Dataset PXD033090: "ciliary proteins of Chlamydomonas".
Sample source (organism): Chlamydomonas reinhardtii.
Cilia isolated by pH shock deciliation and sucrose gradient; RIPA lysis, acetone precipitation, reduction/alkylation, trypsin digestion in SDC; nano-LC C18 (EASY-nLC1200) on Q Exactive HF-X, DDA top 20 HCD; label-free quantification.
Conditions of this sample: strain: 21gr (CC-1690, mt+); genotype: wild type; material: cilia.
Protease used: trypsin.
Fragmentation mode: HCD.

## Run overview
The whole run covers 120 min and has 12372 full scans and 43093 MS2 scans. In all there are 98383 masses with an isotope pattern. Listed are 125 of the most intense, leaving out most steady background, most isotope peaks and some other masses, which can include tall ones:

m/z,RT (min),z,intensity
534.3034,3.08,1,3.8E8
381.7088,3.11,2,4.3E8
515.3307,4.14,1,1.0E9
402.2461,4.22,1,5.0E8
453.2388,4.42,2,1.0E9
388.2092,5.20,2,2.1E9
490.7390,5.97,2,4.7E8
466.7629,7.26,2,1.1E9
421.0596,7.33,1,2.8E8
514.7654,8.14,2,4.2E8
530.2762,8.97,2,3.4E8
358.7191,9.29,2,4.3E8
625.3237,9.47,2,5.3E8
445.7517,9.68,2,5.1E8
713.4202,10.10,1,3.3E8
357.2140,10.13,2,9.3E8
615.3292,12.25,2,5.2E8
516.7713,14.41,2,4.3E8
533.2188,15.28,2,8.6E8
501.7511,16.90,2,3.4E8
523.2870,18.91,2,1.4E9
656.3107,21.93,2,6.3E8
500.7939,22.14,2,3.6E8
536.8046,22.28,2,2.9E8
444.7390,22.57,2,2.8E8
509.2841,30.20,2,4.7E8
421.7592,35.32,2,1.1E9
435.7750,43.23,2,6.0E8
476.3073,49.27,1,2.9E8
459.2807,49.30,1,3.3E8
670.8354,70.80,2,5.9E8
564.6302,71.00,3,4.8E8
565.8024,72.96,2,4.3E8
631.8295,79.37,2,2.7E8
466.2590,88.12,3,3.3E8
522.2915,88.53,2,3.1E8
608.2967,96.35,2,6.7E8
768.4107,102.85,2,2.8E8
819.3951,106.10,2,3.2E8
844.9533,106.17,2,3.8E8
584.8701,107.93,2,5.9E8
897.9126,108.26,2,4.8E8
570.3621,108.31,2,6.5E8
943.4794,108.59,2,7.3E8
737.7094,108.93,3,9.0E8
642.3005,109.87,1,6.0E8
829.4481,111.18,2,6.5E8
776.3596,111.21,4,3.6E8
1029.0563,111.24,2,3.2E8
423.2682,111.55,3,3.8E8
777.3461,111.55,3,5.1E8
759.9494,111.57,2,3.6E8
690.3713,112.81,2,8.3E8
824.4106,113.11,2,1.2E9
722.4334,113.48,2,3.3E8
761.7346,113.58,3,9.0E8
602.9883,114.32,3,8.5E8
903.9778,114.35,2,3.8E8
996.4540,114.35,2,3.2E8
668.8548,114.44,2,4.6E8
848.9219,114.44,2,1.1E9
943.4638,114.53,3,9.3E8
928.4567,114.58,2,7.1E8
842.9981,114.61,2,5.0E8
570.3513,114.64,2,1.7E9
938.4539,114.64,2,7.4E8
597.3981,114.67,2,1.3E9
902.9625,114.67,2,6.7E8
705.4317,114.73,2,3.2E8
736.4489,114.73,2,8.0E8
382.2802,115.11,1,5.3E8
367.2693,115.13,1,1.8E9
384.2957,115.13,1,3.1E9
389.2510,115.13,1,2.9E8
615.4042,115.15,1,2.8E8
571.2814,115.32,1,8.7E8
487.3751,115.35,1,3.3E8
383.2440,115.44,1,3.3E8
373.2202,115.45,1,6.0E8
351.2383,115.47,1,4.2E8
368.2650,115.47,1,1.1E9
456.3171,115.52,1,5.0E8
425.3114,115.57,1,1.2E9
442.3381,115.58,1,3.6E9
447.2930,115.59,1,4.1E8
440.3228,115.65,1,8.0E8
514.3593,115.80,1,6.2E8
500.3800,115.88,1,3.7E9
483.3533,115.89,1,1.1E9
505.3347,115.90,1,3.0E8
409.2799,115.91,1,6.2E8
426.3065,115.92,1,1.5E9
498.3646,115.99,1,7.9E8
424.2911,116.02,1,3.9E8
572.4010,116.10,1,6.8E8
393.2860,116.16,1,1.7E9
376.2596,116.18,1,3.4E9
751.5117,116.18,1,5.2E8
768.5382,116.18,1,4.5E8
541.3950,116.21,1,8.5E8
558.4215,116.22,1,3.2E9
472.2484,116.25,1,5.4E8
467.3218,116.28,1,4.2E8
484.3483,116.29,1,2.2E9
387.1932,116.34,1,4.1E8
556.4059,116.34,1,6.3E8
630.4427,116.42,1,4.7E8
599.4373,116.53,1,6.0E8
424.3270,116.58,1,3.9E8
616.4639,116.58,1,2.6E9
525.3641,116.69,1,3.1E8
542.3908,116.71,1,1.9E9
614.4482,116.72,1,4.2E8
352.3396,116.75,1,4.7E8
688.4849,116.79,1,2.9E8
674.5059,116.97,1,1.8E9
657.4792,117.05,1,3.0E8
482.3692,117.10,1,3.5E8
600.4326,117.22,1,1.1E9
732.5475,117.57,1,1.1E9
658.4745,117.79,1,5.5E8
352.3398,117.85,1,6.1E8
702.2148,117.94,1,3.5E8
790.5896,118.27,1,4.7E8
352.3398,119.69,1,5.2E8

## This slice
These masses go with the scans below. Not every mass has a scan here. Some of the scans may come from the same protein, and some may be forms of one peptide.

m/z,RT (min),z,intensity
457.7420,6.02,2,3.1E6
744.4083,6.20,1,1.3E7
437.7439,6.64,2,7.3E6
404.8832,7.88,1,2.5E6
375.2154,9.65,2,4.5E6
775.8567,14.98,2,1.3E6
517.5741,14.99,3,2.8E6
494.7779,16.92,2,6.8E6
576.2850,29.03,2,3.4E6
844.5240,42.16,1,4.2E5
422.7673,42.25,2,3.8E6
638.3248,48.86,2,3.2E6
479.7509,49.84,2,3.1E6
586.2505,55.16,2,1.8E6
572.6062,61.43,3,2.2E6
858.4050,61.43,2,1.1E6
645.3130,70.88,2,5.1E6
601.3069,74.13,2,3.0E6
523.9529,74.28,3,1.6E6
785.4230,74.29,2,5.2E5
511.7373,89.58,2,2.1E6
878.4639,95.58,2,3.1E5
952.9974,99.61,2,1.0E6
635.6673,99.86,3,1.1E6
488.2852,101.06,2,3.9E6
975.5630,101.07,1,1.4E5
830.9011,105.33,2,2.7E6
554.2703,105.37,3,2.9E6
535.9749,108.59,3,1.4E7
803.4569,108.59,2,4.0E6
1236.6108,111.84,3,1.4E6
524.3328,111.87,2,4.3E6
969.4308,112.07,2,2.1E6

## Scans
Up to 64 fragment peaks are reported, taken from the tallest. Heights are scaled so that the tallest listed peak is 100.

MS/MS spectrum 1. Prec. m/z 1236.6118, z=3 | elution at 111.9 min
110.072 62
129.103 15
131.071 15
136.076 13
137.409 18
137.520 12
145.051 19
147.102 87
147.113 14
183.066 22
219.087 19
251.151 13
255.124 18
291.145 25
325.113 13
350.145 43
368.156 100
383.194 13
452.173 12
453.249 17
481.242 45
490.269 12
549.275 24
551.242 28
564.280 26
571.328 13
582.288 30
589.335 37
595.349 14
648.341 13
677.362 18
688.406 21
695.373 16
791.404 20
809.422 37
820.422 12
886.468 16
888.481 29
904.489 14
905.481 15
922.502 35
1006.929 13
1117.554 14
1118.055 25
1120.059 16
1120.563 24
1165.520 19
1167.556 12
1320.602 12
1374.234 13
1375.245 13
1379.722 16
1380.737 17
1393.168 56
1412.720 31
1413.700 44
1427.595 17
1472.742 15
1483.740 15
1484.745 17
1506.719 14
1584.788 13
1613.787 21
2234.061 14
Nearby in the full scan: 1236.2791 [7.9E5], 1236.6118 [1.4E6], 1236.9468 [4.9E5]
Hits:
1. ETHITLNIPGC[Carbamidomethyl]HVPWASAHTAPSEGGVYQYSVVK selected as M+2 - likely, 75%
2. ETHITLNIPGC[Carbamidomethyl]HVPWASAHTAPSEGGVYQ[Deamidated]YSVVK selected as M+1 - unlikely, 15%
Protein: Cilia- and flagella-associated protein 70 (CFAP70, A8ITV9)
Peak identities (top candidate): 110.07 [imm(H)] | 129.10 [y1-H2O] | 136.08 [imm(Y)] | 147.11 [y1] | 251.15 [internal HI] | 350.15 [b3-H2O] | 368.16 [b3] | 452.17 [internal PGC[Carbamidomethyl]H] | 453.25 [a4] | 481.24 [b4] | 551.24 [internal PGC[Carbamidomethyl]HV] | 564.28 [b5-H2O] | 582.29 [b5] | 595.35 [y5] | 677.36 [b6-H2O] | 695.37 [b6] | 791.40 [b7-H2O] | 809.42 [b7] | 886.47 [y7] | 904.49 [b8-H2O] | 905.48 [b8-NH3] | 922.50 [b8] | 1117.55 [y21++] | 1118.06 [y21++ 13C] | 1412.72 [y13] | 1472.74 [b13] | 1483.74 [y14] | 1484.75 [y14 13C] | 1584.79 [y15] | 2234.06 [y21]

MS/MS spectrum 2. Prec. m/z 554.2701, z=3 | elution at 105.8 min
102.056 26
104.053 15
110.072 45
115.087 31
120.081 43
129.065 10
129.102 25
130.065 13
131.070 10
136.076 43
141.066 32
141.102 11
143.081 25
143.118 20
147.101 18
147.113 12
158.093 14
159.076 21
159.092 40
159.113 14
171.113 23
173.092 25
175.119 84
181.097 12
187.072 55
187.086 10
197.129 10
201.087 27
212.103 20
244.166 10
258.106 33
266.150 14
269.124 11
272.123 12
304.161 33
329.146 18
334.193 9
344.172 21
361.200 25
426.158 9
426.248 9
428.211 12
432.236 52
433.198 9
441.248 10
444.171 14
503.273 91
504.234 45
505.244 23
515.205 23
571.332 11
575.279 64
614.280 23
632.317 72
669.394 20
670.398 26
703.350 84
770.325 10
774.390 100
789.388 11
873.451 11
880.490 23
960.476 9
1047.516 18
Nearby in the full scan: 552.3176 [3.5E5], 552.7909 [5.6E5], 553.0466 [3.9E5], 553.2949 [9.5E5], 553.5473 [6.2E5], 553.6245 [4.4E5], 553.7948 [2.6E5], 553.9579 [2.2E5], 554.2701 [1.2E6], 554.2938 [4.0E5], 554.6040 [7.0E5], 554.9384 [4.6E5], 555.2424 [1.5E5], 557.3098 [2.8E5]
Hits:
1. ADAGEAVSSVAAEAAWR - confident, 99%
Protein: Cilia- and flagella-associated protein 70 (CFAP70, A8ITV9)
Peak identities: 102.06 [imm(E)] | 115.09 [internal AA-CO] | 129.07 [internal AG] | 143.08 [internal AA] | 143.12 [internal AV-CO] | 158.09 [y1-NH3] | 159.08 [a2] | 159.09 [imm(W)] | 171.11 [internal AV] | 173.09 [internal EA-CO] | 175.12 [y1] | 187.07 [b2] | 201.09 [internal EA] | 258.11 [b3] | 272.12 [internal AAE] | 329.15 [internal AGEA] | 344.17 [y2-NH3] | 361.20 [y2] | 426.16 [b5-H2O] | 432.24 [y3] | 444.17 [b5] | 503.27 [y4] | 515.21 [b6] | 614.28 [b7] | 632.32 [y5] | 703.35 [y6] | 770.33 [b9-H2O] | 774.39 [y7] | 873.45 [y8] | 960.48 [y9] | 1047.52 [y10]

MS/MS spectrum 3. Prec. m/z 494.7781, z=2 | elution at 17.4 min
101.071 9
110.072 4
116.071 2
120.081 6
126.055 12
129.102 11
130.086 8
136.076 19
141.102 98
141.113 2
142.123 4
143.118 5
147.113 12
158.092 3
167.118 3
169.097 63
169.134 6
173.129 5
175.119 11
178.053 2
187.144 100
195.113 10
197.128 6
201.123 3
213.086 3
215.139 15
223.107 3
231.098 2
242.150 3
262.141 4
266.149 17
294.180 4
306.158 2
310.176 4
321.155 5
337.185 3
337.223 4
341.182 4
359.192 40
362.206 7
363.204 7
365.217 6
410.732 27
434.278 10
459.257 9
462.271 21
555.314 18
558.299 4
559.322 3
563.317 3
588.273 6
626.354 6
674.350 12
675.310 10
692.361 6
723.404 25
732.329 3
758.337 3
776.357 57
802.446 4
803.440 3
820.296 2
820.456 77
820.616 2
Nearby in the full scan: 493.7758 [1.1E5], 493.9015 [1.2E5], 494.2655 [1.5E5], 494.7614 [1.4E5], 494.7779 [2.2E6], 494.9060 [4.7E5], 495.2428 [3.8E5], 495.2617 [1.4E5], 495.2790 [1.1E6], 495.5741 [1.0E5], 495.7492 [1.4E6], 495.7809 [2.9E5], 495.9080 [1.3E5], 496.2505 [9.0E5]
Hits:
1. APPPAPVPDK - confident, 99%
Protein: Cilia- and flagella-associated protein 70 (CFAP70, A8ITV9)
Peak identities: 129.10 [y1-H2O] | 130.09 [y1-NH3] | 141.10 [a2] | 147.11 [y1] | 167.12 [internal PP-CO] | 169.10 [b2] | 169.13 [internal PV-CO] | 195.11 [internal PP] | 197.13 [internal PV] | 213.09 [internal PD] | 262.14 [y2] | 266.15 [b3] | 294.18 [internal PVP] | 341.18 [y3-H2O] | 359.19 [y3] | 362.21 [y7++] | 363.20 [b4] | 365.22 [internal PAPV] | 410.73 [y8++] | 459.26 [y9++] | 462.27 [internal PPAPV] | 555.31 [y5] | 559.32 [internal PPPAPV] | 626.35 [y6] | 723.40 [y7] | 802.45 [y8-H2O] | 820.46 [y8]

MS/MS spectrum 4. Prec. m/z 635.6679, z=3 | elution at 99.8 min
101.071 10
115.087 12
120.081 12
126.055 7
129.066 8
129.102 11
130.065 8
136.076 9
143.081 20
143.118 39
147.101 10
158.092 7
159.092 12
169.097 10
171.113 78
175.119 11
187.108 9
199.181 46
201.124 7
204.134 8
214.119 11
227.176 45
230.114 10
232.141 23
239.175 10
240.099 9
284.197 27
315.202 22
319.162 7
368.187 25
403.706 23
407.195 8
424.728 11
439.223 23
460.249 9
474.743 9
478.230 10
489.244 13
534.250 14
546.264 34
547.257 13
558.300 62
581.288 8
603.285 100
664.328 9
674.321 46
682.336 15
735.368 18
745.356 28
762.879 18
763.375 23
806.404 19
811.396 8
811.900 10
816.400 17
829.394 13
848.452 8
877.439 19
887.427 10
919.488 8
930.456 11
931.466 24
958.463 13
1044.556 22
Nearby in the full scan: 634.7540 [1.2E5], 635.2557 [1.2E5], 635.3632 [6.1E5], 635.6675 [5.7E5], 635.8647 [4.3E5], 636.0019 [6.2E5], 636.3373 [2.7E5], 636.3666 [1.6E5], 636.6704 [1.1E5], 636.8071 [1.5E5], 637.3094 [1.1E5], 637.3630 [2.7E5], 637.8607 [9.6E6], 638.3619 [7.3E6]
Hits:
1. AVLPPPDASVAAAAAGGGAEGR - confident, 99%
Protein: Cilia- and flagella-associated protein 70 (CFAP70, A8ITV9)
Peak identities: 143.12 [a2] | 158.09 [y1-NH3] | 171.11 [b2] | 175.12 [y1] | 214.12 [internal AAA] | 232.14 [y2] | 284.20 [b3] | 407.20 [internal PPPD] | 478.23 [internal PPPDA] | 489.24 [y5] | 546.26 [y6] | 603.29 [y7] | 674.32 [y8] | 745.36 [y9] | 762.88 [y18++] | 763.38 [y18++ 13C] | 811.40 [y19++] | 811.90 [y19++ 13C] | 816.40 [y10] | 848.45 [b9] | 887.43 [y11] | 958.46 [y12]

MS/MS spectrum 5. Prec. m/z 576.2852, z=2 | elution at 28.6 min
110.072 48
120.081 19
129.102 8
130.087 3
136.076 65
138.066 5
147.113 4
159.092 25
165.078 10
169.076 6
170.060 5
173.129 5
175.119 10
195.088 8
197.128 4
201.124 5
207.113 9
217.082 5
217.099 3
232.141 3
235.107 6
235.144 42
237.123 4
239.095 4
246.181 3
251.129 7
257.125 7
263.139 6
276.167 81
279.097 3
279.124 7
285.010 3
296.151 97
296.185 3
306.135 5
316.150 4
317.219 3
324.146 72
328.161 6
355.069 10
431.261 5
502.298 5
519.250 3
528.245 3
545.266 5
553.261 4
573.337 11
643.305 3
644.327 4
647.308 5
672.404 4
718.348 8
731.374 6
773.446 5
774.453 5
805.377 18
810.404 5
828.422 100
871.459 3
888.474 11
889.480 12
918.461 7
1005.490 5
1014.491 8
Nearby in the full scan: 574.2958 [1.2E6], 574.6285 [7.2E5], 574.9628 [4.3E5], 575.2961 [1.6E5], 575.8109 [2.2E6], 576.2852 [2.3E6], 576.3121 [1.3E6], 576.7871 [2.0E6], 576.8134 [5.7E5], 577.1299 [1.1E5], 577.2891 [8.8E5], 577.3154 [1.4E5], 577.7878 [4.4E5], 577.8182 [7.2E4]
Hits:
1. HWPSVGPDTR - confident, 99%
Protein: Cilia- and flagella-associated protein 70 (CFAP70, A8ITV9)
Peak identities: 110.07 [imm(H)] | 159.09 [imm(W)] | 175.12 [y1] | 217.08 [internal DT] | 276.17 [y2] | 296.15 [a2] | 306.14 [b2-H2O] | 324.15 [b2] | 528.25 [y5-NH3] | 545.27 [y5] | 553.26 [internal PSVGPD] | 644.33 [y6] | 731.37 [y7] | 810.40 [y8-H2O] | 828.42 [y8] | 1014.49 [y9]
Probable co-eluting peptide: VYDTVAANAVK, 2+, precursor 575.81. Ions: 147.11 [y1] | 246.18 [y2] | 263.14 [b2] | 317.22 [y3] | 431.26 [y4] | 502.30 [y5] | 573.34 [y6] | 672.40 [y7] | 888.47 [y9]

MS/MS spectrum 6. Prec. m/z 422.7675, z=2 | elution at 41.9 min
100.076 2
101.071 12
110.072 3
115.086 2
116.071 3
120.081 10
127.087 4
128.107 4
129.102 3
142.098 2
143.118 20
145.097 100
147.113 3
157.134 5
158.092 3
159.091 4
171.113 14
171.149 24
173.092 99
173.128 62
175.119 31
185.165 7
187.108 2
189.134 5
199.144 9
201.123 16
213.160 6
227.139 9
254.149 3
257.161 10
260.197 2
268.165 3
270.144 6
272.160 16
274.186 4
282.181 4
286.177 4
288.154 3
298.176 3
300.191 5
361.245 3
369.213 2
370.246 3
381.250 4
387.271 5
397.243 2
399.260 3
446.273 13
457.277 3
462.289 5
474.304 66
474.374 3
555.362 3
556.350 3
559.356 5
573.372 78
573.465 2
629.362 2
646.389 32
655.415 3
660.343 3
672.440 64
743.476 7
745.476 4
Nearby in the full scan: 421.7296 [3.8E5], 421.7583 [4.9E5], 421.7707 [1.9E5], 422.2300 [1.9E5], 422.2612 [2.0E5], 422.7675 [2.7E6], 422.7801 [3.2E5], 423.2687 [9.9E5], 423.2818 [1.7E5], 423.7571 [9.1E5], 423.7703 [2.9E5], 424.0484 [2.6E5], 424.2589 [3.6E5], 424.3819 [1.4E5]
Hits:
1. TAVVSLVR - confident, 99%
Protein: Cilia- and flagella-associated protein 70 (CFAP70, A8ITV9)
Peak identities: 143.12 [internal AV-CO] | 145.10 [a2] | 158.09 [y1-NH3] | 171.11 [internal AV] | 171.15 [internal VV-CO] | 173.09 [b2] | 173.13 [internal SL-CO] | 175.12 [y1] | 185.17 [internal LV-CO] | 187.11 [internal VS] | 199.14 [internal VV] | 201.12 [internal SL] | 213.16 [internal LV] | 254.15 [b3-H2O] | 257.16 [y2-NH3] | 268.17 [internal VVS-H2O] | 272.16 [b3] | 274.19 [y2] | 282.18 [internal VSL-H2O] | 286.18 [internal VVS] | 300.19 [internal VSL] | 370.25 [y3-NH3] | 387.27 [y3] | 399.26 [internal VVSL] | 457.28 [y4-NH3] | 474.30 [y4] | 555.36 [y5-H2O] | 556.35 [y5-NH3] | 573.37 [y5] | 655.42 [y6-NH3] | 672.44 [y6] | 743.48 [y7]

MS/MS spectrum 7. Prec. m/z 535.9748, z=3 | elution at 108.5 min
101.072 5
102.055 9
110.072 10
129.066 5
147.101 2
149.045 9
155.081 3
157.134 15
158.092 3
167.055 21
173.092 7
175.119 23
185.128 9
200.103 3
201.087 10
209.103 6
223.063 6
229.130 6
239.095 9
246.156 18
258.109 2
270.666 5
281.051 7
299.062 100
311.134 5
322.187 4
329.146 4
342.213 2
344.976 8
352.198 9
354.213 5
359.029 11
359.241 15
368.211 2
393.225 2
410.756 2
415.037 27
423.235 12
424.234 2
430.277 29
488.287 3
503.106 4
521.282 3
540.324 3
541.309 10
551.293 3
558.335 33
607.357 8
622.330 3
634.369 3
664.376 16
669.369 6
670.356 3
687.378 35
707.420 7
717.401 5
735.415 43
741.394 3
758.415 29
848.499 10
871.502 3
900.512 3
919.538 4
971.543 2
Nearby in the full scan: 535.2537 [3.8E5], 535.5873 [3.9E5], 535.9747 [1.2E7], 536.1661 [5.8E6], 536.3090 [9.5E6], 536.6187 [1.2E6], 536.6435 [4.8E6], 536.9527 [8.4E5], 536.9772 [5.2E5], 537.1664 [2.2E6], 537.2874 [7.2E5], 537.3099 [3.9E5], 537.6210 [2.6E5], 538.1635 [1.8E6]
Hits:
1. TLHALAGALAEQALAR - confident, 99%
Protein: Cilia- and flagella-associated protein 70 (CFAP70, A8ITV9)
Peak identities: 101.07 [imm(Q)] | 102.06 [imm(E)] | 110.07 [imm(H)] | 129.07 [internal AG] | 157.13 [internal AL-CO] | 158.09 [y1-NH3] | 173.09 [internal AE-CO] | 175.12 [y1] | 185.13 [internal AL] | 200.10 [internal QA] | 201.09 [internal AE] | 209.10 [internal HA] | 229.13 [y2-NH3] | 246.16 [y2] | 258.11 [internal EQ] | 311.13 [internal AEQ-H2O] | 322.19 [internal LHA] | 329.15 [internal AEQ] | 342.21 [y3-NH3] | 352.20 [b3] | 359.24 [y3] | 368.21 [b8++] | 393.23 [internal HALA] | 423.24 [b4] | 430.28 [y4] | 541.31 [y5-NH3] | 558.34 [y5] | 607.36 [b6] | 664.38 [b7] | 669.37 [y6-H2O] | 670.36 [y6-NH3] | 687.38 [y6] | 707.42 [a8] | 717.40 [b8-H2O] | 735.42 [b8] | 741.39 [y7-NH3] | 758.42 [y7] | 848.50 [b9] | 871.50 [y8] | 919.54 [b10]

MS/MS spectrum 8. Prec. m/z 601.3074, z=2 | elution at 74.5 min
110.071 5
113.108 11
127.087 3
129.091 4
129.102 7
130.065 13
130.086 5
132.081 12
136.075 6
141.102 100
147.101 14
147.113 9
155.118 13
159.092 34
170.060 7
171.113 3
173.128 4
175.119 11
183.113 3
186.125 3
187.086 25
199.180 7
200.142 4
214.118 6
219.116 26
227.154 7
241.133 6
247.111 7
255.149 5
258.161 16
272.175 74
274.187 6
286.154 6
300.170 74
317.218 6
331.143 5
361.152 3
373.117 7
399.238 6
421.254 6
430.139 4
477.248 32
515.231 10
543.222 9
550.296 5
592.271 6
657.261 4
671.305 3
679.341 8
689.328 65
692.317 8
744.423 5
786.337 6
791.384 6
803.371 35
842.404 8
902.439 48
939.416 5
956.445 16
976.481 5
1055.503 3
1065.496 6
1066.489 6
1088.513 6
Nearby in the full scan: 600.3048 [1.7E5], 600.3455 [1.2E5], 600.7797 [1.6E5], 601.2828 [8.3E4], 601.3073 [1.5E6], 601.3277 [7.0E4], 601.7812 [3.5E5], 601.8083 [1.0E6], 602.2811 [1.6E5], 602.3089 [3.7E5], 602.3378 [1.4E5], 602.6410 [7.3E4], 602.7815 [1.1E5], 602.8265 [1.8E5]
Hits:
1. IWVNPDC[Carbamidomethyl]GLK - confident, 99%
Protein: 5-methyltetrahydropteroyltriglutamate--homocysteine S-methyltransferase (CHLRE_03g180750v5, A8JH37)
Peak identities: 129.10 [y1-H2O] | 130.09 [y1-NH3] | 147.11 [y1] | 159.09 [imm(W)] | 171.11 [internal GL] | 186.13 [internal VN-CO] | 214.12 [internal VN] | 258.16 [internal WV-CO] | 272.18 [a2] | 286.15 [internal WV] | 300.17 [b2] | 317.22 [y3] | 331.14 [internal C[Carbamidomethyl]GL] | 373.12 [internal PDC[Carbamidomethyl]] | 399.24 [b3] | 430.14 [internal PDC[Carbamidomethyl]G] | 477.25 [y4] | 543.22 [internal PDC[Carbamidomethyl]GL] | 592.27 [y5] | 689.33 [y6] | 786.34 [y7-NH3] | 803.37 [y7] | 902.44 [y8] | 1055.50 [b9] | 1088.51 [y9]
Probable co-eluting peptide: M[Oxidation]VNYEEFVR, 2+, precursor 601.78. Ions: 175.12 [y1] | 247.11 [b2] | 274.19 [y2] | 361.15 [b3] | 421.25 [y3] | 550.30 [y4] | 679.34 [y5] | 842.40 [y6] | 956.45 [y7]

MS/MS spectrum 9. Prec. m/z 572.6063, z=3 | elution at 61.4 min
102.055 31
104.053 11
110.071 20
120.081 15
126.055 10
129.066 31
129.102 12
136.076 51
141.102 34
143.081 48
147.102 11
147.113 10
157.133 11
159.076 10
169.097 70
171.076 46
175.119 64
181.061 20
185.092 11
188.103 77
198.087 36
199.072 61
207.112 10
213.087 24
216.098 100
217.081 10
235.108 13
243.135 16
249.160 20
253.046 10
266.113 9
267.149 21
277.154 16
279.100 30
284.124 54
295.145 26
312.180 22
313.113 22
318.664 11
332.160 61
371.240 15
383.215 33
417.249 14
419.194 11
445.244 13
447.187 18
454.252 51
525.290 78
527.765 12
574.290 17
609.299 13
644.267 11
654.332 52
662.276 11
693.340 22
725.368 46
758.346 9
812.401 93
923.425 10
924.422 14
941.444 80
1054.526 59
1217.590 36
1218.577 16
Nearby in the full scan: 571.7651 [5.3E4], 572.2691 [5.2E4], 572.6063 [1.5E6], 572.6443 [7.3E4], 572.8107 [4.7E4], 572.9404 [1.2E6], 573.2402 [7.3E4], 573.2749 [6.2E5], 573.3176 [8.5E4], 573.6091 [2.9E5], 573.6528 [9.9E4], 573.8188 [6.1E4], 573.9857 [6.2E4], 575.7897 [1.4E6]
Hits:
1. NTDPAYLESAEAAAHR - confident, 99%
Protein: Cilia- and flagella-associated protein 70 (CFAP70, A8ITV9)
Peak identities: 102.06 [imm(E)] | 110.07 [imm(H)] | 136.08 [imm(Y)] | 141.10 [internal PA-CO] | 143.08 [internal AA] | 159.08 [internal SA] | 169.10 [internal PA] | 175.12 [y1] | 185.09 [internal DP-CO] | 188.10 [a2] | 198.09 [b2-H2O] | 199.07 [b2-NH3] | 207.11 [internal AY-CO] | 213.09 [internal DP] | 216.10 [b2] | 217.08 [internal TD] | 235.11 [internal AY] | 243.14 [internal LE] | 249.16 [internal YL-CO] | 277.15 [internal YL] | 284.12 [internal DPA] | 312.18 [y2] | 313.11 [b3-H2O] | 318.66 [y6-H2O++] | 332.16 [internal PAY] | 383.22 [y3] | 445.24 [internal PAYL] | 447.19 [internal DPAY] | 454.25 [y4] | 525.29 [y5] | 527.77 [y10++] | 574.29 [internal PAYLE] | 609.30 [y11++] | 644.27 [b6-H2O] | 654.33 [y6] | 662.28 [b6] | 693.34 [y13++] | 725.37 [y7] | 812.40 [y8] | 923.43 [y9-H2O] | 924.42 [y9-NH3] | 941.44 [y9] | 1054.53 [y10] | 1217.59 [y11]

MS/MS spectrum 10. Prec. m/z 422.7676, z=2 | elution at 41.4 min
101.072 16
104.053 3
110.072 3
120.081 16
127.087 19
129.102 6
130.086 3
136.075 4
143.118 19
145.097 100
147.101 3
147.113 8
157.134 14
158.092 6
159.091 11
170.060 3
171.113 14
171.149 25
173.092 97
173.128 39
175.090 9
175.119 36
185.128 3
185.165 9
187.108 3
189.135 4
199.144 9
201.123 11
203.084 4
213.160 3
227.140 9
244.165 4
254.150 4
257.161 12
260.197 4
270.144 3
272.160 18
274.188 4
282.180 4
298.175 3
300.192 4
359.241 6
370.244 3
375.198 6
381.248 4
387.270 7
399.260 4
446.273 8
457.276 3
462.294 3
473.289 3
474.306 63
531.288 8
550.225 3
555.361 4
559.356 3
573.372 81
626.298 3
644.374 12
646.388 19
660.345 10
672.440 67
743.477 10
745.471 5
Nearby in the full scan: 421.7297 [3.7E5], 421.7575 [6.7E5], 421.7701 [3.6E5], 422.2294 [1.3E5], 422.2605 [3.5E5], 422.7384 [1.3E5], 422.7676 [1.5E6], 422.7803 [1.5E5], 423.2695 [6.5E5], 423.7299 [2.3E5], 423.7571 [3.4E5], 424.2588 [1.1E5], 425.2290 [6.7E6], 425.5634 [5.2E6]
The same precursor as scan 6. Shared peaks include scan 6's b3, y1, y2, y3, y4, y5, y6 and y7.
Hits:
1. TAVVSLVR - confident, 99%
Protein: Cilia- and flagella-associated protein 70 (CFAP70, A8ITV9)
Peak identities: 143.12 [internal AV-CO] | 145.10 [a2] | 158.09 [y1-NH3] | 171.11 [internal AV] | 171.15 [internal VV-CO] | 173.09 [b2] | 173.13 [internal SL-CO] | 175.12 [y1] | 185.17 [internal LV-CO] | 187.11 [internal VS] | 199.14 [internal VV] | 201.12 [internal SL] | 213.16 [internal LV] | 244.17 [a3] | 254.15 [b3-H2O] | 257.16 [y2-NH3] | 272.16 [b3] | 274.19 [y2] | 282.18 [internal VSL-H2O] | 300.19 [internal VSL] | 370.24 [y3-NH3] | 387.27 [y3] | 399.26 [internal VVSL] | 457.28 [y4-NH3] | 474.31 [y4] | 555.36 [y5-H2O] | 573.37 [y5] | 672.44 [y6] | 743.48 [y7]

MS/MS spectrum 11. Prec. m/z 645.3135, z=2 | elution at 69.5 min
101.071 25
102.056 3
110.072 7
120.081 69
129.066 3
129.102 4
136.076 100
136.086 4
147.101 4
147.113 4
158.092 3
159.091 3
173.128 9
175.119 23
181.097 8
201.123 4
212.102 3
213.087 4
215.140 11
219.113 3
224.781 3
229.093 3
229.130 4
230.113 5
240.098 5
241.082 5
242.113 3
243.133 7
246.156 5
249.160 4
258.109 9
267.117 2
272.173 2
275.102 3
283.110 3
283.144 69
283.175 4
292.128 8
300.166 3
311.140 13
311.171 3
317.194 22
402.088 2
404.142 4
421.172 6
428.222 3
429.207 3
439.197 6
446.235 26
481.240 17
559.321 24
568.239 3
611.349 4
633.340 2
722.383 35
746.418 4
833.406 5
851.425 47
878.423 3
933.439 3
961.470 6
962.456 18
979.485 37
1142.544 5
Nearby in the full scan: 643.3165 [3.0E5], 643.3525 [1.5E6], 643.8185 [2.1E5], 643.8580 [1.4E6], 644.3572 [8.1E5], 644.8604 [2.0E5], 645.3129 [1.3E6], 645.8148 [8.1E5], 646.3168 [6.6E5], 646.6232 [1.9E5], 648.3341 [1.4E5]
Hits:
1. FYQEYIEAAR - confident, 99%
Protein: a variant or close relative of Cilia- and flagella-associated protein 70 (CFAP70, A8ITV9)
Peak identities: 101.07 [imm(Q)] | 102.06 [imm(E)] | 120.08 [imm(F)] | 136.08 [imm(Y)] | 158.09 [y1-NH3] | 175.12 [y1] | 215.14 [internal IE-CO] | 229.13 [y2-NH3] | 230.11 [internal QE-CO] | 240.10 [internal QE-H2O] | 243.13 [internal IE] | 246.16 [y2] | 258.11 [internal QE] | 283.14 [a2] | 292.13 [internal YQ] | 300.17 [y3-NH3] | 311.14 [b2] | 317.19 [y3] | 421.17 [internal YQE] | 428.22 [y4-H2O] | 429.21 [y4-NH3] | 439.20 [b3] | 446.24 [y4] | 481.24 [y8-H2O++] | 559.32 [y5] | 568.24 [b4] | 722.38 [y6] | 851.43 [y7] | 961.47 [y8-H2O] | 962.46 [y8-NH3] | 979.49 [y8] | 1142.54 [y9]

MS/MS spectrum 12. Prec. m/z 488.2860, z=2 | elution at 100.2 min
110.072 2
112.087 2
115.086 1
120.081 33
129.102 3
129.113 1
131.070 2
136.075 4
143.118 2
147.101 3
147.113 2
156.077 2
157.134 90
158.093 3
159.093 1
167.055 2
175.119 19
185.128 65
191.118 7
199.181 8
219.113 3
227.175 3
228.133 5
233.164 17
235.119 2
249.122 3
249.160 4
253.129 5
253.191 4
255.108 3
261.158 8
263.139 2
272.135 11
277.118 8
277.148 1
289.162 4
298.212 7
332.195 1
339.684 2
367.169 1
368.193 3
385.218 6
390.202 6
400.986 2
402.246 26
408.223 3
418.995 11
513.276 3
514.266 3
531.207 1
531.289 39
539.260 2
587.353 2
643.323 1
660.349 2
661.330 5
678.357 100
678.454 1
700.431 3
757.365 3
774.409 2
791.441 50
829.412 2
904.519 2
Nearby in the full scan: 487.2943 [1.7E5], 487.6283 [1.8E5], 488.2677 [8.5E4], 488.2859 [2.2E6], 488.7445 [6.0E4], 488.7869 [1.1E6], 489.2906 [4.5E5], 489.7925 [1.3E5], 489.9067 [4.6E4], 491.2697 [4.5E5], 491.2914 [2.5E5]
Hits:
1. ALIFELNR - confident, 99%
Protein: Cilia- and flagella-associated protein 70 (CFAP70, A8ITV9)
Peak identities: 112.09 [imm(R-NH3)] | 120.08 [imm(F)] | 129.11 [imm(R)] | 157.13 [a2] | 158.09 [y1-NH3] | 175.12 [y1] | 185.13 [b2] | 199.18 [internal LI-CO] | 227.18 [internal LI] | 228.13 [internal LN] | 233.16 [internal IF-CO] | 249.12 [internal FE-CO] | 261.16 [internal IF] | 272.14 [y2-NH3] | 277.12 [internal FE] | 289.16 [y2] | 298.21 [b3] | 339.68 [y5++] | 385.22 [y3-NH3] | 390.20 [internal IFE] | 402.25 [y3] | 513.28 [y4-H2O] | 514.27 [y4-NH3] | 531.29 [y4] | 660.35 [y5-H2O] | 661.33 [y5-NH3] | 678.36 [y5] | 774.41 [y6-NH3] | 791.44 [y6] | 904.52 [y7]

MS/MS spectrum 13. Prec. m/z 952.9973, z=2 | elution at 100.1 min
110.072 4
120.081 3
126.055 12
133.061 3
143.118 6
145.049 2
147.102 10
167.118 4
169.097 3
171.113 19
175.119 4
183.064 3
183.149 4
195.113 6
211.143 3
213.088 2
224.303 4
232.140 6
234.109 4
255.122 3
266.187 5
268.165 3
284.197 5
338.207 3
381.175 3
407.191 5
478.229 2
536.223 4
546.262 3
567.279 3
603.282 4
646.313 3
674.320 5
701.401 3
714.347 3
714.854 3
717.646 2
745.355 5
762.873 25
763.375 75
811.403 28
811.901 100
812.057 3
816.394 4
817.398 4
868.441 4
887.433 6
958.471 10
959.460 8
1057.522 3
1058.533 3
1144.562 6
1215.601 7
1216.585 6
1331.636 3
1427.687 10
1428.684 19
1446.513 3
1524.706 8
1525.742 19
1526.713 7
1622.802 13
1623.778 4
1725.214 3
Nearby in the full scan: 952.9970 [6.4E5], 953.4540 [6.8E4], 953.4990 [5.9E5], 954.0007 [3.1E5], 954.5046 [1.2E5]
The same neutral mass as scan 4, at another charge and at about the same time. Recurring here: scan 4's y7, y8, y9, y10, y11, y12, y18++ and y19++.
Hits:
1. AVLPPPDASVAAAAAGGGAEGR - confident, 99%
Protein: Cilia- and flagella-associated protein 70 (CFAP70, A8ITV9)
Peak identities: 143.12 [a2] | 171.11 [b2] | 175.12 [y1] | 232.14 [y2] | 266.19 [b3-H2O] | 284.20 [b3] | 381.18 [internal PPDA] | 407.19 [internal PPPD] | 478.23 [internal PPPDA] | 546.26 [y6] | 567.28 [internal PPDASV] | 603.28 [y7] | 674.32 [y8] | 714.35 [y17++] | 714.85 [y17++ 13C] | 745.36 [y9] | 762.87 [y18++] | 811.40 [y19++] | 816.39 [y10] | 817.40 [y10 13C] | 887.43 [y11] | 958.47 [y12] | 1057.52 [y13] | 1058.53 [y13 13C] | 1144.56 [y14] | 1215.60 [y15] | 1427.69 [y17]

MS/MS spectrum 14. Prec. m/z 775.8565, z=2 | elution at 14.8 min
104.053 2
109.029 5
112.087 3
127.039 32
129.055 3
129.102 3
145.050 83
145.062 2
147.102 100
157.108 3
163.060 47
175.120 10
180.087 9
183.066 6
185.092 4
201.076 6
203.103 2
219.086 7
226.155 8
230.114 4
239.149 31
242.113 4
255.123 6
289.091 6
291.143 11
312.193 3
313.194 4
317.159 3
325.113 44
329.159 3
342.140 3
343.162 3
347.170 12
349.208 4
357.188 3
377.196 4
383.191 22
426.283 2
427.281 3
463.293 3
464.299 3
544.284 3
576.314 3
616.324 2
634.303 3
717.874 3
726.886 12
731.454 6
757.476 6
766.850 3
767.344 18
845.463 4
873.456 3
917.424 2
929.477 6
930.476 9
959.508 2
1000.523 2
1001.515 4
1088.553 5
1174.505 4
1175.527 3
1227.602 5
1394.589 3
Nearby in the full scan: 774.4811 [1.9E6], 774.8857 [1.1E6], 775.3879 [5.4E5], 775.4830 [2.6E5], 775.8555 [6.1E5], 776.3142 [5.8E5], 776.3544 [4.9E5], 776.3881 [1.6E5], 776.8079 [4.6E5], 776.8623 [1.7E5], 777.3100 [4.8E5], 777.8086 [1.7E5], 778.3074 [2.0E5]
Hits:
1. RAELASC[Carbamidomethyl]EQEMAR - probable, 90%
Protein: Cilia- and flagella-associated protein 70 (CFAP70, A8ITV9)
Peak identities: 104.05 [imm(M)] | 112.09 [imm(R-NH3)] | 157.11 [y1-H2O] | 175.12 [y1] | 357.19 [b3] | 377.20 [y3] | 634.30 [y5] | 766.85 [precursor-H2O++] | 767.34 [precursor-NH3++] | 917.42 [b8] | 1174.51 [b10] | 1394.59 [y12]

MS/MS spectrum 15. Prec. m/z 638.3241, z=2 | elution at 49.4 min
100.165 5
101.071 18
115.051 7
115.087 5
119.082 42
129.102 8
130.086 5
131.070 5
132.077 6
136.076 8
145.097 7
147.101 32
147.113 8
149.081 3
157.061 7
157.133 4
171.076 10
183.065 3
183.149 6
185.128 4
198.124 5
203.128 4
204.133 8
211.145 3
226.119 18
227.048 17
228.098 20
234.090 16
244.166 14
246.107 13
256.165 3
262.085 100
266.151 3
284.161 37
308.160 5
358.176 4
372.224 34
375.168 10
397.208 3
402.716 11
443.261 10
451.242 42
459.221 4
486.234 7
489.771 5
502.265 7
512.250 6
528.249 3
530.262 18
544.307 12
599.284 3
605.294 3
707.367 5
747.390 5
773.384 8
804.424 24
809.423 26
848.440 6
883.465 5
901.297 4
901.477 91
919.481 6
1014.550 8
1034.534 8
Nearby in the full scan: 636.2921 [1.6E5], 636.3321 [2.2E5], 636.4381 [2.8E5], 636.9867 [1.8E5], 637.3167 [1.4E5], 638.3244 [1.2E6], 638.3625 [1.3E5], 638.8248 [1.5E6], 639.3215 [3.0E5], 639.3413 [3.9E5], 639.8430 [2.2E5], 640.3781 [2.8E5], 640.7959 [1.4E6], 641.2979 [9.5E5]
Hits:
1. TC[Carbamidomethyl]LPPYTAPAGK - confident, 99%
Protein: Cilia- and flagella-associated protein 70 (CFAP70, A8ITV9)
Peak identities: 129.10 [y1-H2O] | 130.09 [y1-NH3] | 136.08 [imm(Y)] | 147.11 [y1] | 183.15 [internal LP-CO] | 204.13 [y2] | 211.15 [internal LP] | 226.12 [internal PAG] | 234.09 [a2] | 262.09 [b2] | 358.18 [internal PPY] | 372.22 [y4] | 375.17 [b3] | 402.72 [y8++] | 443.26 [y5] | 451.24 [y9++] | 459.22 [internal PPYT] | 530.26 [internal PPYTA] | 544.31 [y6] | 707.37 [y7] | 804.42 [y8] | 883.47 [y9-H2O] | 901.48 [y9] | 1014.55 [y10]

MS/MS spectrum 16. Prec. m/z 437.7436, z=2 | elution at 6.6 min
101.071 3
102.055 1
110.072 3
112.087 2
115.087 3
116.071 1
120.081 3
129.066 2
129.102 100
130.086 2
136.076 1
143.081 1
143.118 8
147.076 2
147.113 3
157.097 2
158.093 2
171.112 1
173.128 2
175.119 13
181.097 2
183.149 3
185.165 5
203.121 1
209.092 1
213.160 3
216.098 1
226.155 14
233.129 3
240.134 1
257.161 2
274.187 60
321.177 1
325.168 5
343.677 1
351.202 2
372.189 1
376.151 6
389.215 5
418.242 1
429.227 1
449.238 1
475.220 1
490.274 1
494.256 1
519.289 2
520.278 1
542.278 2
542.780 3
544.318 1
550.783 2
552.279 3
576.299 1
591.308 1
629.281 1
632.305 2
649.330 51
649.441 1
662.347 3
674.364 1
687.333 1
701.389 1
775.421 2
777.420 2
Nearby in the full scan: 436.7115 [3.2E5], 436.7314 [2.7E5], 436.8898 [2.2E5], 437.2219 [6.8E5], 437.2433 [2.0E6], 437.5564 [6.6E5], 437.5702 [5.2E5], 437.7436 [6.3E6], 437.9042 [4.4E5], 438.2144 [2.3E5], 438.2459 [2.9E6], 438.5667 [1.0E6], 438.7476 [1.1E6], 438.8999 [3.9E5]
Hits:
1. PKPYDVR - confident, 99%
Protein: 5-methyltetrahydropteroyltriglutamate--homocysteine S-methyltransferase (CHLRE_03g180750v5, A8JH37)
Peak identities: 112.09 [imm(R-NH3)] | 136.08 [imm(Y)] | 158.09 [y1-NH3] | 175.12 [y1] | 226.16 [b2] | 257.16 [y2-NH3] | 274.19 [y2] | 325.17 [y5++] | 372.19 [y3-NH3] | 376.15 [internal PYD] | 389.22 [y3] | 429.23 [precursor-NH3++] | 475.22 [internal PYDV] | 552.28 [y4] | 632.31 [y5-NH3] | 649.33 [y5] | 777.42 [y6]

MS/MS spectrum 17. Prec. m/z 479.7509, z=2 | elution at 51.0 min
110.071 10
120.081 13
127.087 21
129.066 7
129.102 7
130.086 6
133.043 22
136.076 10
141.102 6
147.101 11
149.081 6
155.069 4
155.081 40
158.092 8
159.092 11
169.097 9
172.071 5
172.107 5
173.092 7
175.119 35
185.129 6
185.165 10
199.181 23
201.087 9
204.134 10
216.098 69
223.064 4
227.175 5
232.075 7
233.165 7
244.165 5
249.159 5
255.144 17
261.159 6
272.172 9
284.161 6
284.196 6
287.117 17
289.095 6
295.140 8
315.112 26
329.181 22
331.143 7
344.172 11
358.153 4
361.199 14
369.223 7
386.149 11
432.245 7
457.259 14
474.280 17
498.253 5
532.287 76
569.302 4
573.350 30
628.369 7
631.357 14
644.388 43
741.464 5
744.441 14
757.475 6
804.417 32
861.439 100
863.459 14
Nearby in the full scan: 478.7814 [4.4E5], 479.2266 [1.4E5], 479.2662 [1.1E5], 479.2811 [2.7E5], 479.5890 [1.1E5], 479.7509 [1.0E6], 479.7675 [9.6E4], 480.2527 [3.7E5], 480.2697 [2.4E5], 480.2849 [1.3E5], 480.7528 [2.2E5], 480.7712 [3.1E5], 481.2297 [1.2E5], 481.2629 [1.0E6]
Hits:
1. PGC[Carbamidomethyl]AVLWR - confident, 99%
Protein: Cilia- and flagella-associated protein 70 (CFAP70, A8ITV9)
Peak identities: 127.09 [a2] | 133.04 [imm(C(cam))] | 155.08 [b2] | 158.09 [y1-NH3] | 159.09 [imm(W)] | 175.12 [y1] | 232.08 [internal C[Carbamidomethyl]A] | 284.20 [internal AVL] | 287.12 [a3] | 289.10 [internal GC[Carbamidomethyl]A] | 315.11 [b3] | 331.14 [internal C[Carbamidomethyl]AV] | 344.17 [y2-NH3] | 358.15 [a4] | 361.20 [y2] | 386.15 [b4] | 457.26 [y3-NH3] | 474.28 [y3] | 573.35 [y4] | 644.39 [y5] | 804.42 [y6] | 861.44 [y7]

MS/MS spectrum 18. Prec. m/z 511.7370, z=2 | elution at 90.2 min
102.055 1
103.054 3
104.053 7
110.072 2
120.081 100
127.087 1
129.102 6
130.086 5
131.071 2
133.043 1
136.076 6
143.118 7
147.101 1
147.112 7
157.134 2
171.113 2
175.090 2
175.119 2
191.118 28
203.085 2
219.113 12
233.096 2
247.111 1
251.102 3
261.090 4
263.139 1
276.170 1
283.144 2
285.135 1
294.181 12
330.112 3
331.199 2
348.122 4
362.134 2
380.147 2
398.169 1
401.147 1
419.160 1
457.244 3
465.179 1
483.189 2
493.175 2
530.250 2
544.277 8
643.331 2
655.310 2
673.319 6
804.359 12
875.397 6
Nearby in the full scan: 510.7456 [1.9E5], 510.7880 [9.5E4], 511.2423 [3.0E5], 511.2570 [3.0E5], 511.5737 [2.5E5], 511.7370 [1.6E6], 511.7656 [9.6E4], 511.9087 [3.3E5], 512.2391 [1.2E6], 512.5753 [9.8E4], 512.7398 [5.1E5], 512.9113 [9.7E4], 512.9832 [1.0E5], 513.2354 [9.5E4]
Hits:
1. FAMESYFK - confident, 99%
Protein: 5-methyltetrahydropteroyltriglutamate--homocysteine S-methyltransferase (CHLRE_03g180750v5, A8JH37)
Peak identities: 102.06 [imm(E)] | 104.05 [imm(M)] | 120.08 [imm(F)] | 129.10 [y1-H2O] | 130.09 [y1-NH3] | 136.08 [imm(Y)] | 147.11 [y1] | 175.09 [internal AM-CO] | 191.12 [a2] | 203.09 [internal AM] | 219.11 [b2] | 233.10 [internal ME-CO] | 251.10 [internal SY] | 261.09 [internal ME] | 276.17 [y2-H2O] | 294.18 [y2] | 330.11 [internal MES-H2O] | 348.12 [internal MES] | 362.13 [internal ESY-H2O] | 380.15 [internal ESY] | 398.17 [internal SYF] | 419.16 [internal AMES] | 457.24 [y3] | 544.28 [y4] | 655.31 [y5-H2O] | 673.32 [y5] | 804.36 [y6] | 875.40 [y7]

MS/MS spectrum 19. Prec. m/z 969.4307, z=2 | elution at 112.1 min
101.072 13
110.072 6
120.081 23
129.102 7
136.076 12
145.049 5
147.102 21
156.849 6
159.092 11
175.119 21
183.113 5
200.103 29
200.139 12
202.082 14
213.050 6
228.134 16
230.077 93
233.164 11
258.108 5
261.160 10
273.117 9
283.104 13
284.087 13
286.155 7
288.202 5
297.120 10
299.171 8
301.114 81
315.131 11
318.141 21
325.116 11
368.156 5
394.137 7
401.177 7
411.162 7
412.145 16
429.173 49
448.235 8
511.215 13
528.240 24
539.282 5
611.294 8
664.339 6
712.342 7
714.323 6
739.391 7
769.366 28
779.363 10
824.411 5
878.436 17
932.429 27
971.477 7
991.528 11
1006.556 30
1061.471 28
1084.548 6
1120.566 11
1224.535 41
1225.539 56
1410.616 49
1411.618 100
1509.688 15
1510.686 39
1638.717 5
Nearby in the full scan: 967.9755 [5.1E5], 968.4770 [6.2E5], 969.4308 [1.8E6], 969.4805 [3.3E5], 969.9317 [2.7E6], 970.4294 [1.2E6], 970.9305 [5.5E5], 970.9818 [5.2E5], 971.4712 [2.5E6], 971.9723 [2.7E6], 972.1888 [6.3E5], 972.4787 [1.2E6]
Hits:
1. NDAQVWYEYGTYC[Carbamidomethyl]LR - confident, 99%
Protein: Cilia- and flagella-associated protein 70 (CFAP70, A8ITV9)
Peak identities: 101.07 [imm(Q)] | 136.08 [imm(Y)] | 159.09 [imm(W)] | 175.12 [y1] | 200.10 [internal AQ] | 200.14 [internal QV-CO] | 202.08 [a2] | 213.05 [b2-NH3] | 228.13 [internal QV] | 230.08 [b2] | 273.12 [a3] | 283.10 [b3-H2O] | 284.09 [b3-NH3] | 286.16 [internal VW] | 288.20 [y2] | 299.17 [internal AQV] | 301.11 [b3] | 315.13 [internal DAQ] | 401.18 [a4] | 411.16 [b4-H2O] | 412.15 [b4-NH3] | 429.17 [b4] | 448.24 [y3] | 511.22 [b5-NH3] | 528.24 [b5] | 611.29 [y4] | 712.34 [y5] | 714.32 [b6] | 769.37 [y6] | 932.43 [y7] | 1061.47 [y8] | 1224.54 [y9] | 1225.54 [y9 13C] | 1410.62 [y10] | 1509.69 [y11]

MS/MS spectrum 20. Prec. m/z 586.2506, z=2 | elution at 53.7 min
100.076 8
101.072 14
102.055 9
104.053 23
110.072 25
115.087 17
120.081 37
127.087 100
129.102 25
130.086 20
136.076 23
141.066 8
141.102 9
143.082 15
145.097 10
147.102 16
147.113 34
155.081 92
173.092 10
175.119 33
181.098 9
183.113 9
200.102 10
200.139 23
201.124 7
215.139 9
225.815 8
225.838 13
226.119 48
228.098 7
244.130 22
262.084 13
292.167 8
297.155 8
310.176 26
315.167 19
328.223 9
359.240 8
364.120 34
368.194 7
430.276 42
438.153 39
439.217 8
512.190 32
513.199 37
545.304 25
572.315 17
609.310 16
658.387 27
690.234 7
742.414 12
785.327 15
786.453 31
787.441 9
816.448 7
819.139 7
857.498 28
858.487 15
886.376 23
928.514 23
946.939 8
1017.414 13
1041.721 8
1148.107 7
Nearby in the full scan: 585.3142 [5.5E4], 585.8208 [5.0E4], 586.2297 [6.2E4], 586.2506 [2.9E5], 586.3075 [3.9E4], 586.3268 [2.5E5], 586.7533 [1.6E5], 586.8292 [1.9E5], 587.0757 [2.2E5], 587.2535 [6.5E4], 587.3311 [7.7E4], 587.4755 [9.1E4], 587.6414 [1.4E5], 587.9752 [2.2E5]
Hits:
1. GPMTC[Carbamidomethyl]WEYK - confident, 99%
Protein: 5-methyltetrahydropteroyltriglutamate--homocysteine S-methyltransferase (CHLRE_03g180750v5, A8JH37)
Peak identities: 102.06 [imm(E)] | 104.05 [imm(M)] | 127.09 [a2] | 129.10 [y1-H2O] | 130.09 [y1-NH3] | 136.08 [imm(Y)] | 147.11 [y1] | 155.08 [b2] | 292.17 [y2-H2O] | 310.18 [y2] | 439.22 [y3] | 785.33 [y5] | 886.38 [y6] | 1017.41 [y7]
Probable co-eluting peptide: ATAAAQLDAAIR, 2+, precursor 586.33. Ions: 173.09 [b2] | 175.12 [y1] | 244.13 [b3] | 315.17 [b4] | 359.24 [y3] | 430.28 [y4] | 545.30 [y5] | 658.39 [y6] | 928.51 [y9]

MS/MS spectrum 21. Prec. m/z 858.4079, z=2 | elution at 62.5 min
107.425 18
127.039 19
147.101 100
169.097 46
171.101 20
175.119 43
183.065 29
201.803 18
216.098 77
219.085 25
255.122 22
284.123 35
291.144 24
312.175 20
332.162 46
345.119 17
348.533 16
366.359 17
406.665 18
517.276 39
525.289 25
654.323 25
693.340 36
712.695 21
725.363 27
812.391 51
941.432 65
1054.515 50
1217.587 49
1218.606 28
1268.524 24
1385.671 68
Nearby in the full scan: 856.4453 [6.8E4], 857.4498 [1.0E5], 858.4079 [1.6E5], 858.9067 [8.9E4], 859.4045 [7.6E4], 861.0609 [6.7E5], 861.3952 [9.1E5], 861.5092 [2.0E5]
Same neutral mass as scan 9, in a different charge state. The peaks in common include that scan's y5, y6, y7, y8, y9, y10, y11 and y13++.
Hits:
1. NTDPAYLESAEAAAHR - confident, 99%
Protein: Cilia- and flagella-associated protein 70 (CFAP70, A8ITV9)
Peak identities: 169.10 [internal PA] | 175.12 [y1] | 216.10 [b2] | 284.12 [internal DPA] | 312.18 [y2] | 525.29 [y5] | 654.32 [y6] | 693.34 [y13++] | 725.36 [y7] | 812.39 [y8] | 941.43 [y9] | 1054.52 [y10] | 1217.59 [y11] | 1385.67 [y13]

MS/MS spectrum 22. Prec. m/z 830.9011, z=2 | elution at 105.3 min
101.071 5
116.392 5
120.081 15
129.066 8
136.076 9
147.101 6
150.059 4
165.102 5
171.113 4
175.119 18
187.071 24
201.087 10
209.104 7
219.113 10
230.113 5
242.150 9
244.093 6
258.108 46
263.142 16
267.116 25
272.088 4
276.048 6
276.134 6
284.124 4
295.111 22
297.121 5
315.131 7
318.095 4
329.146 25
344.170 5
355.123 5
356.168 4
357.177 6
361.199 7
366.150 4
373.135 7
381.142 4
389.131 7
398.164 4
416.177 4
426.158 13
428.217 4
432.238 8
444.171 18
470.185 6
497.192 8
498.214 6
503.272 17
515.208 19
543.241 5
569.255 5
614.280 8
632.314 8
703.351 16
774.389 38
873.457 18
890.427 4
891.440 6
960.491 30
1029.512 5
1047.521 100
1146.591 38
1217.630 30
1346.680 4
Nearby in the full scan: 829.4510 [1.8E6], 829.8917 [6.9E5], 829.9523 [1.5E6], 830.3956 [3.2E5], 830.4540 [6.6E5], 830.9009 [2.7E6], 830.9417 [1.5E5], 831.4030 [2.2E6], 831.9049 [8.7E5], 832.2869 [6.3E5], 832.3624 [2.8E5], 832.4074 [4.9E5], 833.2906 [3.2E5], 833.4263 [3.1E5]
The same neutral mass as scan 2, in a different charge state and at about the same time. Shared peaks include that scan's y3, y4, y5, y6, y7, y8, y9 and y10.
Hits:
1. ADAGEAVSSVAAEAAWR - confident, 99%
Protein: Cilia- and flagella-associated protein 70 (CFAP70, A8ITV9)
Peak identities: 101.07 [internal AG-CO] | 129.07 [internal AG] | 171.11 [internal AV] | 175.12 [y1] | 187.07 [b2] | 201.09 [internal EA] | 230.11 [a3] | 242.15 [internal VAA] | 244.09 [internal DAG] | 258.11 [b3] | 297.12 [b4-H2O] | 315.13 [b4] | 329.15 [internal AGEA] | 344.17 [y2-NH3] | 357.18 [internal GEAV] | 361.20 [y2] | 373.14 [internal DAGE] | 416.18 [a5] | 426.16 [b5-H2O] | 432.24 [y3] | 444.17 [b5] | 503.27 [y4] | 515.21 [b6] | 614.28 [b7] | 632.31 [y5] | 703.35 [y6] | 774.39 [y7] | 873.46 [y8] | 960.49 [y9] | 1029.51 [y10-H2O] | 1047.52 [y10] | 1146.59 [y11] | 1217.63 [y12] | 1346.68 [y13]

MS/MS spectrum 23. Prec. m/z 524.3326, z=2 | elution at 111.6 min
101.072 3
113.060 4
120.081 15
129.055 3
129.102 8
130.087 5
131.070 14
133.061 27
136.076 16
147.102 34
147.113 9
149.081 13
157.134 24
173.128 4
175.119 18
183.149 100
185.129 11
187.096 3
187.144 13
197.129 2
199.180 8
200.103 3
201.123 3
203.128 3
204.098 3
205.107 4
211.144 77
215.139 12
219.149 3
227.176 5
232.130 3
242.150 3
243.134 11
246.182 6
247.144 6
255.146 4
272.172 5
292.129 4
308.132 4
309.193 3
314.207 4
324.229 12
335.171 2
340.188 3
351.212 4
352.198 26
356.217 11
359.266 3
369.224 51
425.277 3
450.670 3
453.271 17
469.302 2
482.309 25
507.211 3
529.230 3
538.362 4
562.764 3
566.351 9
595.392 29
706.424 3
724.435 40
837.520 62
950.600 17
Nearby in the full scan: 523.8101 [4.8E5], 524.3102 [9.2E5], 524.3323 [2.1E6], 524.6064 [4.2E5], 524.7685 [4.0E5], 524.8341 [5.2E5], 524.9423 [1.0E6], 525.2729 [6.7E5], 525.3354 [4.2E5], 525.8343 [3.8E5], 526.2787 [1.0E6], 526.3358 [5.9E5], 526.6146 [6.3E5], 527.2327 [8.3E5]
Hits:
1. PLLELIPPR - confident, 99%
Protein: Cilia- and flagella-associated protein 70 (CFAP70, A8ITV9)
Peak identities: 175.12 [y1] | 183.15 [a2] | 199.18 [internal LL-CO] | 211.14 [b2] | 215.14 [internal LE-CO] | 227.18 [internal LL] | 243.13 [internal LE] | 255.15 [y2-NH3] | 272.17 [y2] | 324.23 [b3] | 351.21 [y3-H2O] | 352.20 [y3-NH3] | 356.22 [internal LLE] | 369.22 [y3] | 425.28 [a4] | 453.27 [b4] | 469.30 [internal LLEL] | 482.31 [y4] | 538.36 [a5] | 566.35 [b5] | 595.39 [y5] | 706.42 [y6-H2O] | 724.44 [y6] | 837.52 [y7] | 950.60 [y8]

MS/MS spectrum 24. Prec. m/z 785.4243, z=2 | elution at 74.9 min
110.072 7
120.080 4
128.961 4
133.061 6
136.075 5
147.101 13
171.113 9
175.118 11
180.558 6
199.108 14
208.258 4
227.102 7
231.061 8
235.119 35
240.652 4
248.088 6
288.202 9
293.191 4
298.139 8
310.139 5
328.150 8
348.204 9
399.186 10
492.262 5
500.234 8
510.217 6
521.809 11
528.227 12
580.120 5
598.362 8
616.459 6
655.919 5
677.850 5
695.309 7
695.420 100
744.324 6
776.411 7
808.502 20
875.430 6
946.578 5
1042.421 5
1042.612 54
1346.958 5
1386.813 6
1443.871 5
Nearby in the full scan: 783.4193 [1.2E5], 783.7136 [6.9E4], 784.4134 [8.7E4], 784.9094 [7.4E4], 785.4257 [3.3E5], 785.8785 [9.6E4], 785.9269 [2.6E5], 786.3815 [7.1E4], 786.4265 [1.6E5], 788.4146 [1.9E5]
Hits:
1. TPEAEPHLPPALAAR - confident, 99%
Protein: 5-methyltetrahydropteroyltriglutamate--homocysteine S-methyltransferase (CHLRE_03g180750v5, A8JH37)
Peak identities: 110.07 [imm(H)] | 171.11 [a2] | 175.12 [y1] | 199.11 [b2] | 227.10 [internal PE] | 235.12 [internal PH] | 298.14 [internal PEA] | 310.14 [b3-H2O] | 328.15 [b3] | 348.20 [internal PHL] | 399.19 [b4] | 500.23 [a5] | 510.22 [b5-H2O] | 521.81 [y10++] | 528.23 [b5] | 598.36 [y6] | 695.42 [y7] | 744.32 [b7-H2O] | 776.41 [precursor-H2O++] | 808.50 [y8] | 875.43 [b8] | 1042.61 [y10]

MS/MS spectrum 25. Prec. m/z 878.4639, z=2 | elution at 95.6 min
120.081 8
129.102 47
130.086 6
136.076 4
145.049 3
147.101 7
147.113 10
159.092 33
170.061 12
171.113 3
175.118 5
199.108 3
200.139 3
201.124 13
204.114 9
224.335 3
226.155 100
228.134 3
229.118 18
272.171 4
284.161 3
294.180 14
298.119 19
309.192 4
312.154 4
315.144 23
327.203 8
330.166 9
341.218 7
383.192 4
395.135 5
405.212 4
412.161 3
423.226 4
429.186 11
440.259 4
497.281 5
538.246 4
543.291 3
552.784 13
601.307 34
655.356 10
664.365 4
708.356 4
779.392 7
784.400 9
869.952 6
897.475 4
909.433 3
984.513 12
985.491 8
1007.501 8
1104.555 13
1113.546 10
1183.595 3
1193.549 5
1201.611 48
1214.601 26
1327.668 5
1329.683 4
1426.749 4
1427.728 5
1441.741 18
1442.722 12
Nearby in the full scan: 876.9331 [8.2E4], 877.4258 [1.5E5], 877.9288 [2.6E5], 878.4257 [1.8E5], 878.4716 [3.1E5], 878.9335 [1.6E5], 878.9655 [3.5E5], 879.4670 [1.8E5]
Hits:
1. DLTPKPPPTTAVDEFK - confident, 99%
Protein: Cilia- and flagella-associated protein 70 (CFAP70, A8ITV9)
Peak identities: 120.08 [imm(F)] | 129.10 [y1-H2O] | 130.09 [y1-NH3] | 147.11 [y1] | 201.12 [a2] | 229.12 [b2] | 294.18 [y2] | 309.19 [internal TPK-H2O] | 312.15 [b3-H2O] | 327.20 [internal TPK] | 330.17 [b3] | 405.21 [y3-H2O] | 423.23 [y3] | 538.25 [y4] | 552.78 [y10++] | 601.31 [y11++] | 708.36 [y6] | 869.95 [precursor-NH3++] | 1007.50 [y9] | 1104.56 [y10] | 1183.60 [y11-H2O] | 1201.61 [y11] | 1426.75 [y13]

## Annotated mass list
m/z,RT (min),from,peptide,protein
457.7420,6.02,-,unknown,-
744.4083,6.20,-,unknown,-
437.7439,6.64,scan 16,PKPYDVR,5-methyltetrahydropteroyltriglutamate--homocysteine S-methyltransferase (A8JH37)
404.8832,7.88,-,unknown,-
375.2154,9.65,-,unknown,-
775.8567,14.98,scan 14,RAELASC[Carbamidomethyl]EQEMAR,CFAP70
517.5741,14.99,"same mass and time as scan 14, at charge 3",RAELASC[Carbamidomethyl]EQEMAR,CFAP70
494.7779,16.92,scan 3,APPPAPVPDK,CFAP70
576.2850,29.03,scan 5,HWPSVGPDTR,CFAP70
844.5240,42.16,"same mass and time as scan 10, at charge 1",TAVVSLVR,CFAP70
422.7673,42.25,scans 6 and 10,TAVVSLVR,CFAP70
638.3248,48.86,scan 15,TC[Carbamidomethyl]LPPYTAPAGK,CFAP70
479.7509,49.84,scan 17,PGC[Carbamidomethyl]AVLWR,CFAP70
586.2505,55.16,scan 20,GPMTC[Carbamidomethyl]WEYK,5-methyltetrahydropteroyltriglutamate--homocysteine S-methyltransferase (A8JH37)
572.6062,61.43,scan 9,NTDPAYLESAEAAAHR,CFAP70
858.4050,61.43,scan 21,NTDPAYLESAEAAAHR,CFAP70
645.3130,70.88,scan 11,FYQEYIEAAR,a variant or close relative of CFAP70
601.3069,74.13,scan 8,IWVNPDC[Carbamidomethyl]GLK,5-methyltetrahydropteroyltriglutamate--homocysteine S-methyltransferase (A8JH37)
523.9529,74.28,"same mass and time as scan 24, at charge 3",TPEAEPHLPPALAAR,5-methyltetrahydropteroyltriglutamate--homocysteine S-methyltransferase (A8JH37)
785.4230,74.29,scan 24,TPEAEPHLPPALAAR,5-methyltetrahydropteroyltriglutamate--homocysteine S-methyltransferase (A8JH37)
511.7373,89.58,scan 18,FAMESYFK,5-methyltetrahydropteroyltriglutamate--homocysteine S-methyltransferase (A8JH37)
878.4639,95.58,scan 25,DLTPKPPPTTAVDEFK,CFAP70
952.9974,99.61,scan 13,AVLPPPDASVAAAAAGGGAEGR,CFAP70
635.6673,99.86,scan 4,AVLPPPDASVAAAAAGGGAEGR,CFAP70
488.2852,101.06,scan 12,ALIFELNR,CFAP70
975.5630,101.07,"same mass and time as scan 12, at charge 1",ALIFELNR,CFAP70
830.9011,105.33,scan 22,ADAGEAVSSVAAEAAWR,CFAP70
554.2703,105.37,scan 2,ADAGEAVSSVAAEAAWR,CFAP70
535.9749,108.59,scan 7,TLHALAGALAEQALAR,CFAP70
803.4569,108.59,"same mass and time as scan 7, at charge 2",TLHALAGALAEQALAR,CFAP70
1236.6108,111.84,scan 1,ETHITLNIPGC[Carbamidomethyl]HVPWASAHTAPSEGGVYQYSVVK selected as M+2 (uncertain),CFAP70
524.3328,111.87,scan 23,PLLELIPPR,CFAP70
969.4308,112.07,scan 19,NDAQVWYEYGTYC[Carbamidomethyl]LR,CFAP70

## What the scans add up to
- Scans 1, 2, 3, 4, 5, 6, 7, 9, 10, 11, 12, 13, 14, 15, 17, 19, 21, 22, 23 and 25: 16 peptides of Cilia- and flagella-associated protein 70 (CFAP70, A8ITV9) or of its close relatives.
- Scans 8, 16, 18, 20 and 24: 5 peptides of 5-methyltetrahydropteroyltriglutamate--homocysteine S-methyltransferase (CHLRE_03g180750v5, A8JH37). These scans cover residues 23-30, 355-369, 429-435, 549-557 and 743-752 of its 815 residues.